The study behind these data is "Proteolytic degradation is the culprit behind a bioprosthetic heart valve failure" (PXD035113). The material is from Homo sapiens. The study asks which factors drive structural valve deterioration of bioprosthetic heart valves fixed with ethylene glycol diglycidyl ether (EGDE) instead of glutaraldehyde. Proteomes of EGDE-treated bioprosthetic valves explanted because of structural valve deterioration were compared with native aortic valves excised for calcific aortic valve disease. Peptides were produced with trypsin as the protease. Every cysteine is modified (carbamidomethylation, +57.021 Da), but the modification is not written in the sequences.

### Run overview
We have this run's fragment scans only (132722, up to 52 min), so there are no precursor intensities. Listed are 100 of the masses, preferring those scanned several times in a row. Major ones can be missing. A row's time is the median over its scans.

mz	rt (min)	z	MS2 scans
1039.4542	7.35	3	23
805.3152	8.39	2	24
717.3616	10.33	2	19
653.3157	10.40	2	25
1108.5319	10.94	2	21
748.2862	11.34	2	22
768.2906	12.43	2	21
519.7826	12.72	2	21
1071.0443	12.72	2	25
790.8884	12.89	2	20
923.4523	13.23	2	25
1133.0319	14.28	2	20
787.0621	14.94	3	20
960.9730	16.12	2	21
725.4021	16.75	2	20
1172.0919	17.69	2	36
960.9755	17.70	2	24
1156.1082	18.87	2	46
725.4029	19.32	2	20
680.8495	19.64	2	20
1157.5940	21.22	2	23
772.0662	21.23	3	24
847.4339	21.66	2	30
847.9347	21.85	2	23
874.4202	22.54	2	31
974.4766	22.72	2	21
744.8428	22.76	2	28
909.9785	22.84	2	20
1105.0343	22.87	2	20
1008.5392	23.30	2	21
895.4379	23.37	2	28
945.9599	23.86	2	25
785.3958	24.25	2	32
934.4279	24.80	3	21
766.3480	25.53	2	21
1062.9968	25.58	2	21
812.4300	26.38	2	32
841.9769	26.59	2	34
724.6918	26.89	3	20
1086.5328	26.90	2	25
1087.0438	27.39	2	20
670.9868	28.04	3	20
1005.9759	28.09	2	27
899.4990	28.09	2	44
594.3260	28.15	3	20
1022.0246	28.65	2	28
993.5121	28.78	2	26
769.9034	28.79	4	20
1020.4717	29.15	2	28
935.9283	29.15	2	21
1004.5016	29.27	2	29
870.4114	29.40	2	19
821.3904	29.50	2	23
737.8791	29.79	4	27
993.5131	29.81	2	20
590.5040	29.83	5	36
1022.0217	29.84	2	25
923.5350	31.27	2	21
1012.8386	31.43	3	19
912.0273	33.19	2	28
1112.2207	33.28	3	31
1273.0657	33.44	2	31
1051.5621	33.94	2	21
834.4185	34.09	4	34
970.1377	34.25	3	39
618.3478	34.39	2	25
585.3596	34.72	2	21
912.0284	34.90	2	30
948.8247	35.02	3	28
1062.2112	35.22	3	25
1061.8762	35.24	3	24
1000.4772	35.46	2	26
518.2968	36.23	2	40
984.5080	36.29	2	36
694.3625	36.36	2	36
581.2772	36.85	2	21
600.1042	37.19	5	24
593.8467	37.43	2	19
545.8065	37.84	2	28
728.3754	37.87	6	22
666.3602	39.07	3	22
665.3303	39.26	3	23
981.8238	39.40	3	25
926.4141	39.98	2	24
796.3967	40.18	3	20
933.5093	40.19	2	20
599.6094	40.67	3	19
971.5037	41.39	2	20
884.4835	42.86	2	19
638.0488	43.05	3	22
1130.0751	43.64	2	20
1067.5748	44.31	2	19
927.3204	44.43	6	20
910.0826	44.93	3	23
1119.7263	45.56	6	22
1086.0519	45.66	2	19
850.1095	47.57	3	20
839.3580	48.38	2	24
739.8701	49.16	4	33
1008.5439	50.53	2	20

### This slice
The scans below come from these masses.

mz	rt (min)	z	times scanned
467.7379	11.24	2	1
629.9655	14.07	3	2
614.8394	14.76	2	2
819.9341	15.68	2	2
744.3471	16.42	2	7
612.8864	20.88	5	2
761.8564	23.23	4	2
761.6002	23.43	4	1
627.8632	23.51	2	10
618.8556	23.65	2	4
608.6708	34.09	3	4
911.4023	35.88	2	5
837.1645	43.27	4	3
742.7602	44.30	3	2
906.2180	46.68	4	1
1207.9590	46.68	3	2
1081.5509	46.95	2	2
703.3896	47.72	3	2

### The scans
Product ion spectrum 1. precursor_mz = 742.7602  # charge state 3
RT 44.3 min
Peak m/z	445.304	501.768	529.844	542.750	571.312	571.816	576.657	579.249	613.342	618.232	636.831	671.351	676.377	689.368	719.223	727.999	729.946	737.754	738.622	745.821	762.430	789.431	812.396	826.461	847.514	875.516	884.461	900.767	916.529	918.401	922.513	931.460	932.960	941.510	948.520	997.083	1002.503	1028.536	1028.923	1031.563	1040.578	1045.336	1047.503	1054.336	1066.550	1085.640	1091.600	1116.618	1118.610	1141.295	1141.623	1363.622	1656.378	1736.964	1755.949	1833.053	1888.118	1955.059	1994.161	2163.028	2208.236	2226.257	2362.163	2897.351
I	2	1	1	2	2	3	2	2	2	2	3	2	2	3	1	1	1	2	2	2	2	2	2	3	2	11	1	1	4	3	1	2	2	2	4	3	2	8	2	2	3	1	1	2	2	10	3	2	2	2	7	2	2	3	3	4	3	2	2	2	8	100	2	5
Peaks accounted for: 571.312: y10++; 676.377: y12++; 762.430: b8+; 847.514: a9+; 875.516: b9+; 941.510: y8+; 997.083: b19++; 1028.536: y9+; 1031.563: b20-H2O++; 1040.578: b20++; 1085.640: b11+; 1141.623: y10+; 1888.118: y17+; 2226.257: precursor+
Suggested sequence: [-17.0265]-QGGLGPIRIPLLSDLTHQISK (prob. 90%)

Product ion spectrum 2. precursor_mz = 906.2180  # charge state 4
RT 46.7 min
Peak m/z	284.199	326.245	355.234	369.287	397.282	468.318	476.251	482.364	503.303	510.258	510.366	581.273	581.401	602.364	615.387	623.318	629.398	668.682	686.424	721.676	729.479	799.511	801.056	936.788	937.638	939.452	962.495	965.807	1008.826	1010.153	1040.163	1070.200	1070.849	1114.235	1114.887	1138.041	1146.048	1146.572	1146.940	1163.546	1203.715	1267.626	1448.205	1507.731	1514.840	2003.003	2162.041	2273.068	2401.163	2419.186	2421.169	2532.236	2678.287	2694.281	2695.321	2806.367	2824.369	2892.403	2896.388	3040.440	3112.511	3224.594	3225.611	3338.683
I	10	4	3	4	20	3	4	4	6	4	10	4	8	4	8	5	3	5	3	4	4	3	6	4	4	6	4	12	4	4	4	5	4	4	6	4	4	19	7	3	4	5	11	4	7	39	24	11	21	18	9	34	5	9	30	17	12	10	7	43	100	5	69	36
Peaks accounted for: 284.199: b3+; 326.245: int(LVL); 369.287: a4+; 397.282: b4+; 476.251: y4-H2O+; 510.258: y9-H2O++; 510.366: b5+; 581.401: b6+; 721.676: y18+++; 799.511: b8+; 1146.048: y19++; 1146.572: y29+++; 1203.715: b11+; 1514.840: y13+; 2003.003: y17+; 2273.068: y19-H2O+; 2401.163: y20-H2O+; 2419.186: y20+; 2532.236: y21+; 2678.287: y22-NH3+; 2695.321: y22+; 2806.367: y23-NH3+; 3112.511: y26+; 3225.611: y27+; 3338.683: y28+
Suggested sequence: ALVLIAFAQYLQQCPFEDHVKLVN[+0.9840]EVTEFAK (prob. 65%) or other (prob. 35%)

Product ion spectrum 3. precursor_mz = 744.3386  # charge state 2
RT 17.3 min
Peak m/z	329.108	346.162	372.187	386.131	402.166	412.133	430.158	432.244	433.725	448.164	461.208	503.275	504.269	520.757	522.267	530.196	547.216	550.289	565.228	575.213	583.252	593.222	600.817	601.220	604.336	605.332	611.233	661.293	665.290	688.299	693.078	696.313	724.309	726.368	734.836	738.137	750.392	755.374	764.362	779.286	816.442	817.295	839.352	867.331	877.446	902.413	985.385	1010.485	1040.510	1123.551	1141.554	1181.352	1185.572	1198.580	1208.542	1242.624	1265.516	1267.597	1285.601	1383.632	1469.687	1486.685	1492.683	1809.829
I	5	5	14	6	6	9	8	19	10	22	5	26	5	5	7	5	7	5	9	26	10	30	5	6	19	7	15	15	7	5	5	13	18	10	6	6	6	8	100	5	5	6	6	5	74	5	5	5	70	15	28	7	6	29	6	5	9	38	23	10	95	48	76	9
Peaks accounted for: 329.108: b4-H2O+; 430.158: b5-H2O+; 432.244: y4+; 448.164: b5+; 503.275: y5+; 520.757: y9++; 593.222: b6-H2O+; 604.336: y6+; 611.233: b6+; 724.309: b7+; 764.362: y7+; 877.446: y8+; 985.385: b9+; 1040.510: y9+; 1123.551: y10-H2O+; 1141.554: y10+; 1198.580: y11+; 1208.542: b12-H2O+; 1267.597: y12-H2O+; 1285.601: y12+; 1383.632: y13-NH3+
Suggested sequence: SDSGTYICTAGIDK (prob. 99%)

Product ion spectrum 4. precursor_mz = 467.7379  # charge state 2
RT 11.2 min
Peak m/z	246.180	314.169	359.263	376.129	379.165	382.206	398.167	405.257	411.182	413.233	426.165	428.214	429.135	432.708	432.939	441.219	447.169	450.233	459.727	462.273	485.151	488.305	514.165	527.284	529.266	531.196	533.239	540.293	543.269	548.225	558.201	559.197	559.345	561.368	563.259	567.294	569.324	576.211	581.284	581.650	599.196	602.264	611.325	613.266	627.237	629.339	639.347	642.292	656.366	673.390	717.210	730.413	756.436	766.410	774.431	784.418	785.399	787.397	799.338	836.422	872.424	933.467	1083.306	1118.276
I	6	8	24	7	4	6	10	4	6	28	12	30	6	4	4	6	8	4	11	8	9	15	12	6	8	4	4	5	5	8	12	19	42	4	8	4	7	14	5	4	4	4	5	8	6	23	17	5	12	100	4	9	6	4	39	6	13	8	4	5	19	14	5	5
Peaks accounted for: 246.180: y2+; 314.169: int(AEL); 359.263: y3+; 376.129: b3+; 428.214: int(NAEL); 447.169: b4+; 488.305: y4+; 558.201: b5-H2O+; 559.345: y5+; 576.211: b5+; 656.366: y6-NH3+; 673.390: y6+; 756.436: y7-H2O+; 774.431: y7+
Suggested sequence: CTNAELVK (prob. 99%)

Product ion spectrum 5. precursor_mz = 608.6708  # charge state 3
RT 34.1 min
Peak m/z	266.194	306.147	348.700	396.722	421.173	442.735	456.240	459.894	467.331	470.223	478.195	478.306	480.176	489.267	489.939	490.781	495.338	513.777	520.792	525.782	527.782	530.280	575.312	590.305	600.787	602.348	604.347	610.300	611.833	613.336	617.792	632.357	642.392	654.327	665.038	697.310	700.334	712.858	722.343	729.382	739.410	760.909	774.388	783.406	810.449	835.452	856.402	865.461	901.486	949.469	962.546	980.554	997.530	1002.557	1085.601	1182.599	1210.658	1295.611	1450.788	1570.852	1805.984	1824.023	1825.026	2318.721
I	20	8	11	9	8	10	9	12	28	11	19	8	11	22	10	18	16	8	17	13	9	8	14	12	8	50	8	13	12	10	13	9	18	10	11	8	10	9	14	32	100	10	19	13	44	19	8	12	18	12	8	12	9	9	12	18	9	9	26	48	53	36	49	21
Peaks accounted for: 348.700: b7-NH3++; 490.781: y8++; 602.348: y5+; 611.833: b11++; 739.410: y6+; 774.388: b14-NH3++; 810.449: y14-H2O++; 962.546: y8-H2O+; 980.554: y8+; 1085.601: b10+; 1210.658: y10+; 1450.788: b13+
Suggested sequence: VSKAVEVMIQHVENLK (prob. 90%)

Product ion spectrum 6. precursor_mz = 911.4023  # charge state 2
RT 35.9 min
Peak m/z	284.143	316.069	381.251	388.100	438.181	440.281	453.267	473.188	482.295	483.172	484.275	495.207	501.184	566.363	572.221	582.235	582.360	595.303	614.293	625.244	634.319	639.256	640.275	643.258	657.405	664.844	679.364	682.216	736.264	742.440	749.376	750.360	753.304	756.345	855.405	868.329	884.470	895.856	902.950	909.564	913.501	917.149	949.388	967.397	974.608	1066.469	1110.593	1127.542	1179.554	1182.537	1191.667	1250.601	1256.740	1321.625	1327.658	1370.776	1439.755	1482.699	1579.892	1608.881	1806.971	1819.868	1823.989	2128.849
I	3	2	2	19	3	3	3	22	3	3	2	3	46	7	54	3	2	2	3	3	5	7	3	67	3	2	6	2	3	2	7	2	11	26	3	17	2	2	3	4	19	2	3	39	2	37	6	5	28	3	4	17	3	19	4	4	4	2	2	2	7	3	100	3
Peaks accounted for: 388.100: b3+; 438.181: y3+; 473.188: a4+; 483.172: b4-H2O+; 495.207: y4+; 501.184: b4+; 572.221: b5+; 582.235: y5+; 625.244: b6-H2O+; 639.256: y6+; 643.258: b6+; 753.304: y7+; 756.345: b7+; 855.405: b8+; 868.329: y8+; 949.388: y9-H2O+; 967.397: y9+; 1066.469: y10+; 1179.554: y11+; 1250.601: y12+; 1321.625: y13+
Suggested sequence: [+42.0106]-DDDIAALVVDNGSGMCK (prob. 99%)

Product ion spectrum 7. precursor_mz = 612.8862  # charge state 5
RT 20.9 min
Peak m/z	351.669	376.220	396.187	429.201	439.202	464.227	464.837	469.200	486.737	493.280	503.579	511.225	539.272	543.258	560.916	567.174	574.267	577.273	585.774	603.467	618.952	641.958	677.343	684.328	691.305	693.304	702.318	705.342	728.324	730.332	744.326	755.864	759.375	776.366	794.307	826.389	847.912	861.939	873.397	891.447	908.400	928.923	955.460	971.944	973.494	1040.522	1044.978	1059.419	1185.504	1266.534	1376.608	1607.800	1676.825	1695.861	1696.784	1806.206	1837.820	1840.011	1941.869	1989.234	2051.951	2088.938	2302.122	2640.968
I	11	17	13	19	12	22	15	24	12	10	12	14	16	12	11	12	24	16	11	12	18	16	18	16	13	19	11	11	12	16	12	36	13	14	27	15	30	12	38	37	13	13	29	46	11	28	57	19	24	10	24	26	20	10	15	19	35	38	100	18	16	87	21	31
Peaks accounted for: 351.669: b5++; 376.220: y3+; 464.227: y7++; 486.737: b8++; 503.579: y12+++; 539.272: y4+; 574.267: b4+; 618.952: y15+++; 684.328: b5-H2O+; 702.318: b5+; 847.912: y14++; 873.397: b7+; 1040.522: y8+; 1044.978: y17++; 1607.800: y13+; 1676.825: y14-H2O+; 1837.820: y15-NH3+; 1941.869: y16+; 2088.938: y17+
Suggested sequence: SRW[+15.9949]QQGNVFSCSVMHEALHNHYTQK (prob. 70%) or other (prob. 30%)

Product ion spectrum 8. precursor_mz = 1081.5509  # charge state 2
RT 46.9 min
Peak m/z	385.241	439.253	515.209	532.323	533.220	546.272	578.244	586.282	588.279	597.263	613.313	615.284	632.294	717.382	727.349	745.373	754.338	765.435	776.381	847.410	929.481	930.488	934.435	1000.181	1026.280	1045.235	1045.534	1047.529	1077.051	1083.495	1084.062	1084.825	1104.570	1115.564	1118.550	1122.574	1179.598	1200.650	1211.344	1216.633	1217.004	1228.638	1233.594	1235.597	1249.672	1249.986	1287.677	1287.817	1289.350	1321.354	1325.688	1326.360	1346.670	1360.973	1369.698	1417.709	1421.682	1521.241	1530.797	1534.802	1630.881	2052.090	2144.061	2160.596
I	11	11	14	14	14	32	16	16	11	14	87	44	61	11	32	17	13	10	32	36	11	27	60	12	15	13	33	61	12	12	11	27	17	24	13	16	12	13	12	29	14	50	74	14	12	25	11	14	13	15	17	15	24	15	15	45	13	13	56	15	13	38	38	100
Peaks accounted for: 515.209: b5-H2O+; 533.220: b5+; 613.313: y5+; 632.294: b6+; 717.382: a7+; 727.349: b7-H2O+; 745.373: b7+; 776.381: y6+; 847.410: y7+; 929.481: b9+; 934.435: y8+; 1047.529: y9+; 1115.564: b11+; 1118.550: y10+; 1200.650: a12+; 1228.638: b12+; 1233.594: y11+; 1346.670: y12+; 1369.698: b14-NH3+; 1417.709: y13+; 1530.797: y14+
Suggested sequence: STQDTVIALDALSAYWIASH (prob. 90%)

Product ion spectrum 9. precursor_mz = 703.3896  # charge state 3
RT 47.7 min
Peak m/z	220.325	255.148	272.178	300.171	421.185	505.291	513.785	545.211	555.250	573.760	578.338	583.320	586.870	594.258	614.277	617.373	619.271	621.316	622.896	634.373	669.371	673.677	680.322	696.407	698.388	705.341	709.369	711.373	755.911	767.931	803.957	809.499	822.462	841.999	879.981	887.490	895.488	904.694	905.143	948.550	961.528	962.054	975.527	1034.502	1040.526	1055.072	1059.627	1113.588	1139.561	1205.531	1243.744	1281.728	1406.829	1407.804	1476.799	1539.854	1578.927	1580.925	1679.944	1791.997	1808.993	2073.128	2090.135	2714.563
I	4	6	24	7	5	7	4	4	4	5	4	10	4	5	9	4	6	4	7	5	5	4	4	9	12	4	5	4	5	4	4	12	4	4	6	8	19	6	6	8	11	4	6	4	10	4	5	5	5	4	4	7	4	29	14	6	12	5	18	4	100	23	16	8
Peaks accounted for: 272.178: a2+; 300.171: b2+; 578.338: y10-NH3++; 583.320: y5+; 586.870: y10++; 696.407: y6+; 809.499: y7+; 961.528: y17++; 1059.627: y9+; 1243.744: y11+; 1406.829: y12+; 1578.927: y14+; 1679.944: y15+; 1791.997: y16-NH3+; 1808.993: y16+
Suggested sequence: WIETTAYALLHLLLHEGK (prob. 99%)

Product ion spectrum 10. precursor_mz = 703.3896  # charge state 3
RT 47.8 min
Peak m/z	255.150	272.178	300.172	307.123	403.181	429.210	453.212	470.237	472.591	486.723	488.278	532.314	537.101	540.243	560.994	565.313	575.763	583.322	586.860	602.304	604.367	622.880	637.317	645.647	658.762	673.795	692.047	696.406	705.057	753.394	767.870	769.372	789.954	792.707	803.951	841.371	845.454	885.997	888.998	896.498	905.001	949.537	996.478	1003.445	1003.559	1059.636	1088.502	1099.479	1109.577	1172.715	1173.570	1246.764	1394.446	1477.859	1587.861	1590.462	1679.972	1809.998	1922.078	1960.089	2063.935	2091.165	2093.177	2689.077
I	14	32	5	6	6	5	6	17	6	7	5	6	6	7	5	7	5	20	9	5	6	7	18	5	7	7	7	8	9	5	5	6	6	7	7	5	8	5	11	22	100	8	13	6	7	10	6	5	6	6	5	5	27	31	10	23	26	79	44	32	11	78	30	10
Same precursor as scan 9 and at about the same time. Recurring here: that scan's b2+, y5+, y6+, y9+, y10++ and y15+.
Peaks accounted for: 272.178: a2+; 300.172: b2+; 403.181: int(ETTA); 429.210: b3+; 453.212: y4-NH3+; 470.237: y4+; 565.313: y5-H2O+; 583.322: y5+; 586.860: y10++; 696.406: y6+; 789.954: y14++; 896.498: y16-NH3++; 905.001: y16++; 1059.636: y9+; 1172.715: y10+; 1477.859: y13+; 1679.972: y15+; 1922.078: y17+
Suggested sequence: WIETTAYALLHLLLHEGK (prob. 99%)

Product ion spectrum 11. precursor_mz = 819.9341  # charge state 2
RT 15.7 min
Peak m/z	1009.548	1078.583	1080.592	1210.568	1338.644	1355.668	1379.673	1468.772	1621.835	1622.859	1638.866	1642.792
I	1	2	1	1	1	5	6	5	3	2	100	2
Peaks accounted for: 1078.583: y8+; 1338.644: y10-NH3+; 1355.668: y10+; 1379.673: b11+; 1468.772: y11+; 1638.866: precursor+
Suggested sequence: AVLYNYRQNQELK (prob. 90%)

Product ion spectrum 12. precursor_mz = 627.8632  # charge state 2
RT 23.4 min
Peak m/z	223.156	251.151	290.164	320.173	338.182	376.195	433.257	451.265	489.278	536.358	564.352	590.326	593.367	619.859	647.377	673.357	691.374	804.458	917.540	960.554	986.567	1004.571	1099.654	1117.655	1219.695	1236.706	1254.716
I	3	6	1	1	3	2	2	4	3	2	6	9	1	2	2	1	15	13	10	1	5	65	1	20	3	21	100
Peaks accounted for: 223.156: a2+; 251.151: b2+; 320.173: b3-H2O+; 338.182: b3+; 376.195: y3+; 433.257: b4-H2O+; 451.265: b4+; 489.278: y4+; 536.358: a5+; 564.352: b5+; 590.326: y5+; 673.357: y6-H2O+; 691.374: y6+; 804.458: y7+; 917.540: y8+; 986.567: y9-H2O+; 1004.571: y9+; 1099.654: y10-H2O+; 1117.655: y10+; 1254.716: precursor+
Suggested sequence: HLSLLTTLSNR (prob. 99%)

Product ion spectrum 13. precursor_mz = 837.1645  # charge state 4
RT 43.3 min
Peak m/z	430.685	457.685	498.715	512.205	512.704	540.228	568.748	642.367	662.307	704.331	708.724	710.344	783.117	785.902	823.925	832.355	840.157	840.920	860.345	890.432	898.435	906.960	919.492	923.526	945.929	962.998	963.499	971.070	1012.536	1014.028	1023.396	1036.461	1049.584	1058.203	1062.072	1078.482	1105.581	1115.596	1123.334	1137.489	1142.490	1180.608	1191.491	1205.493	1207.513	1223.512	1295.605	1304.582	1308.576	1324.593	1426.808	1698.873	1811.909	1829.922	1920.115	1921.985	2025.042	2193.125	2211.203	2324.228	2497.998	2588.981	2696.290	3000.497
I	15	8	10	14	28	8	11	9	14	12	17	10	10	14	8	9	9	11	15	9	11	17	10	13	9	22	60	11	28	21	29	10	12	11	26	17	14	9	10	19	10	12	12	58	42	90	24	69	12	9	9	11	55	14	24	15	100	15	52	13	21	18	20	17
Peaks accounted for: 512.205: b8++; 568.748: b9++; 840.920: y14-NH3++; 860.345: b7+; 962.998: y16++; 1012.536: y17++; 1023.396: b8+; 1062.072: y18++; 1105.581: y19++; 1180.608: y10-NH3+; 1205.493: b10-H2O+; 1223.512: b10+; 1304.582: b11-H2O+; 1811.909: y15+; 2193.125: y19-NH3+
Suggested sequence: RMPCAEDYLSVVLNQLCVLHEKTP[+15.9949]VSDR (prob. 25%) or RMPCAEDYLSVVLNQLCVLH[+15.9949]EKTPVSDR (prob. 10%) or other (prob. 65%)

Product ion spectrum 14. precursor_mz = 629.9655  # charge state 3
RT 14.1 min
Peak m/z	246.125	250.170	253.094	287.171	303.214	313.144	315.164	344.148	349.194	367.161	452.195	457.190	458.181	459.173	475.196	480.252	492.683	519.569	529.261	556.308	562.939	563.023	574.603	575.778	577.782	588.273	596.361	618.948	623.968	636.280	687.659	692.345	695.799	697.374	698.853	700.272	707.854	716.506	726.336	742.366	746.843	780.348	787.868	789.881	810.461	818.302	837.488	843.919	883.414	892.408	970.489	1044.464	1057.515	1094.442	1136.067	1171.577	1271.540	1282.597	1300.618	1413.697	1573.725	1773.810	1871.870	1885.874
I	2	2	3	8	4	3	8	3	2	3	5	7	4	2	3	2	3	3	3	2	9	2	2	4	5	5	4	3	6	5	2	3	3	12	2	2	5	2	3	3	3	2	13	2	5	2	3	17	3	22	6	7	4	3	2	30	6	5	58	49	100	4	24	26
Peaks accounted for: 253.094: int(HD); 287.171: a3+; 303.214: y2+; 315.164: b3+; 349.194: y6++; 457.190: b4-H2O+; 475.196: b4+; 529.261: y9++; 562.939: y14+++; 577.782: y10-NH3++; 588.273: b5+; 623.968: precursor-H2O+++; 697.374: y6+; 810.461: y7+; 843.919: y14++; 970.489: y8+; 1057.515: y9+; 1171.577: y10+; 1282.597: y11-H2O+; 1300.618: y11+; 1413.697: y12+; 1573.725: y13+; 1773.810: y15+
Suggested sequence: NSLCIENSCIAAHDKR (prob. 99%)

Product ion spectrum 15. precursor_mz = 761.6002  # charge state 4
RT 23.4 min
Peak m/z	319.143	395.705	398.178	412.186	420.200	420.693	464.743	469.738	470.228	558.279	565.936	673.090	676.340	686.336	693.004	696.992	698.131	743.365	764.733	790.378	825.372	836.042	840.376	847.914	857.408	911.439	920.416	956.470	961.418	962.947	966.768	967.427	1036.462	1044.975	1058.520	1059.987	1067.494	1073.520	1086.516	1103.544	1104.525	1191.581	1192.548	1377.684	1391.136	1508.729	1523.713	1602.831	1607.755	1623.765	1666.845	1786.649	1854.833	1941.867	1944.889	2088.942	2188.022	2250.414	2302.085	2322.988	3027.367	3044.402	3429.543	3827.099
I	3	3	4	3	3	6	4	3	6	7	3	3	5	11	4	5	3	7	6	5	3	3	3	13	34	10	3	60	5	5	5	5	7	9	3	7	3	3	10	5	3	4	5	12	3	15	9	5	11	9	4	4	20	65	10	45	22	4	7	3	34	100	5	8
Peaks accounted for: none made
Suggested sequence: unknown

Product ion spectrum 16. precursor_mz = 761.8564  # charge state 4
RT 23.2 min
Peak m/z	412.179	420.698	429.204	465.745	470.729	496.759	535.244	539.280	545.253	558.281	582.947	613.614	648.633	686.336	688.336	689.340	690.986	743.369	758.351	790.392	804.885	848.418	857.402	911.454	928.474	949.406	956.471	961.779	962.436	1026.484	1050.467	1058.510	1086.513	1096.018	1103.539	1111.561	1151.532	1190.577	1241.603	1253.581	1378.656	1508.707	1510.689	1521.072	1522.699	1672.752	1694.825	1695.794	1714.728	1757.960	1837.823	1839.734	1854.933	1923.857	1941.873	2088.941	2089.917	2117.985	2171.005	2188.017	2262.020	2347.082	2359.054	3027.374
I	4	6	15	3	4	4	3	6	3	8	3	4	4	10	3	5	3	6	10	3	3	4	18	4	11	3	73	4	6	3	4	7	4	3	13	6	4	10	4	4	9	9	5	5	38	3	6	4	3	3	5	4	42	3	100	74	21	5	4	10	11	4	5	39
Peaks accounted for: 420.698: b7-NH3++; 429.204: b7++; 539.280: y4+; 558.281: b4+; 686.336: b5+; 689.340: y11++; 743.369: b6+; 790.392: y6+; 857.402: b7+; 928.474: a8+; 956.471: b8+; 962.436: y16-H2O++; 1050.467: b18-H2O++; 1086.513: b9-NH3+; 1103.539: b9+; 1111.561: y9+; 1151.532: y19++; 1190.577: b10+; 1253.581: b21++; 1508.707: y12+; 1522.699: precursor++; 1694.825: y14+; 1837.823: y15-NH3+; 1923.857: y16-H2O+; 1941.873: y16+; 2088.941: y17+; 2117.985: b18+; 2171.005: y18-NH3+; 2188.017: y18+; 2359.054: y20+
Suggested sequence: SRWQQGNVFSCSVMHEALHNHYTQK (prob. 99%)

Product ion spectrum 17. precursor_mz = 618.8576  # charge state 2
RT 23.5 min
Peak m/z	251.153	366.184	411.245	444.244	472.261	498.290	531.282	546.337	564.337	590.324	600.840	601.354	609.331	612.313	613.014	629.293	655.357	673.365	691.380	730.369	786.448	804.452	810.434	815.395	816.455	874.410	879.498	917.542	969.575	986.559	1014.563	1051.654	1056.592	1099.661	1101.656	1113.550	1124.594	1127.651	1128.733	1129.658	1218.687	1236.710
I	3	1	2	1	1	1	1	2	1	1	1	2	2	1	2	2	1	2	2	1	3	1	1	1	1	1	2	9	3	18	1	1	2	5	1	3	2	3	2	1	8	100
Against scan 12, this peptide measures about 18.01 Da lighter. Recurring here: scan 12's b2+, y5+, y6+, y7+ and y8+. Moved by the same mass: that scan's b5+ to 546.337, y9+ to 986.559, y10+ to 1099.661.
Peaks accounted for: 251.153: b2+; 546.337: b5+; 590.324: y5+; 673.365: y6-H2O+; 691.380: y6+; 786.448: y7-H2O+; 804.452: y7+; 917.542: y8+; 986.559: y9+; 1099.661: y10+; 1236.710: precursor+
Suggested sequence: HLS[-18.0106]LLTTLSNR (prob. 90%)

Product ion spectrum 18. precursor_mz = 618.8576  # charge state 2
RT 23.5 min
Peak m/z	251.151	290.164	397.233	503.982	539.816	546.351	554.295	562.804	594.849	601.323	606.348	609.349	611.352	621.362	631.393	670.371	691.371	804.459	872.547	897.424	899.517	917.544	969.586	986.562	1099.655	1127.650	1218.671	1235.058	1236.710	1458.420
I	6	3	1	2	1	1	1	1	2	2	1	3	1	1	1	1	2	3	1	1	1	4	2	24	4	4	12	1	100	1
Same precursor as scan 17 and at about the same time. The peaks in common include scan 17's b2+, y6+, y7+, y8+, y9+ and y10+.
Peaks accounted for: 251.151: b2+; 691.371: y6+; 804.459: y7+; 917.544: y8+; 986.562: y9+; 1099.655: y10+; 1236.710: precursor+
Suggested sequence: HLS[-18.0106]LLTTLSNR (prob. 90%)

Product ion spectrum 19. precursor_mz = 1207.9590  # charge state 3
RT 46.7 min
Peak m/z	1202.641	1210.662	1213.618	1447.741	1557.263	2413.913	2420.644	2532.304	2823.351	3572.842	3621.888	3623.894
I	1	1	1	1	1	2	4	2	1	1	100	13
Peaks accounted for: 2823.351: y23+; 3621.888: precursor+
Suggested sequence: ALVLIAFAQYLQQCPFEDHVKLVN[+0.9840]EVTEFAK (prob. 20%) or ALVLIAFAQ[+0.9840]YLQQCPFEDHVKLVNEVTEFAK (prob. 5%) or ALVLIAFAQYLQ[+0.9840]QCPFEDHVKLVNEVTEFAK (prob. 5%) or ALVLIAFAQYLQQ[+0.9840]CPFEDHVKLVNEVTEFAK (prob. 5%) or other (prob. 65%)

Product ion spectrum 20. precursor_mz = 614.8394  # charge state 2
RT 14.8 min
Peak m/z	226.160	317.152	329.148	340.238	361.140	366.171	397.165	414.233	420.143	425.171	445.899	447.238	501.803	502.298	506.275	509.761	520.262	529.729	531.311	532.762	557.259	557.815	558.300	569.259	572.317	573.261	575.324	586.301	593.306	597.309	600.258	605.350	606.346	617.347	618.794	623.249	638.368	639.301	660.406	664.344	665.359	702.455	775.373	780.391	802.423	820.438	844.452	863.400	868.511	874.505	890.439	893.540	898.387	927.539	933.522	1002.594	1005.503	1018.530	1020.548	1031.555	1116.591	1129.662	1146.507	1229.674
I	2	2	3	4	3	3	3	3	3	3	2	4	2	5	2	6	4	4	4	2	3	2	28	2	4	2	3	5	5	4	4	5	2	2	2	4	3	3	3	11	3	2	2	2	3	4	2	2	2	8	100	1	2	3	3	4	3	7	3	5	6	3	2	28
Peaks accounted for: 506.275: y4+; 558.300: y10++; 593.306: y5+; 664.344: y6+; 775.373: y7-H2O+; 890.439: y8+; 1018.530: y9+
Suggested sequence: IPKPEASFSPR (prob. 99%)

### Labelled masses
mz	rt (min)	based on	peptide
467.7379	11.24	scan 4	CTNAELVK
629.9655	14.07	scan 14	NSLCIENSCIAAHDKR
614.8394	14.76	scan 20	IPKPEASFSPR
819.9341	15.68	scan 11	AVLYNYRQNQELK
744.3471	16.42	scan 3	SDSGTYICTAGIDK
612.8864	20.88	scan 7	SRW[+15.9949]QQGNVFSCSVMHEALHNHYTQK (uncertain)
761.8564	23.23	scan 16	SRWQQGNVFSCSVMHEALHNHYTQK
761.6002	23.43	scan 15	no label
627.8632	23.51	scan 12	HLSLLTTLSNR
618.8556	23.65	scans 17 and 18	HLS[-18.0106]LLTTLSNR
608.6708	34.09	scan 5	VSKAVEVMIQHVENLK
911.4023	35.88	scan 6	[+42.0106]-DDDIAALVVDNGSGMCK
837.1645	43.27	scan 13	RMPCAEDYLSVVLNQLCVLHEKTP[+15.9949]VSDR (only a guess)
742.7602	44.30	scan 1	[-17.0265]-QGGLGPIRIPLLSDLTHQISK
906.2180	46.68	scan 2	ALVLIAFAQYLQQCPFEDHVKLVN[+0.9840]EVTEFAK (uncertain)
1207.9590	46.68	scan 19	ALVLIAFAQYLQQCPFEDHVKLVN[+0.9840]EVTEFAK (only a guess)
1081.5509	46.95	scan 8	STQDTVIALDALSAYWIASH
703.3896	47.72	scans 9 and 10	WIETTAYALLHLLLHEGK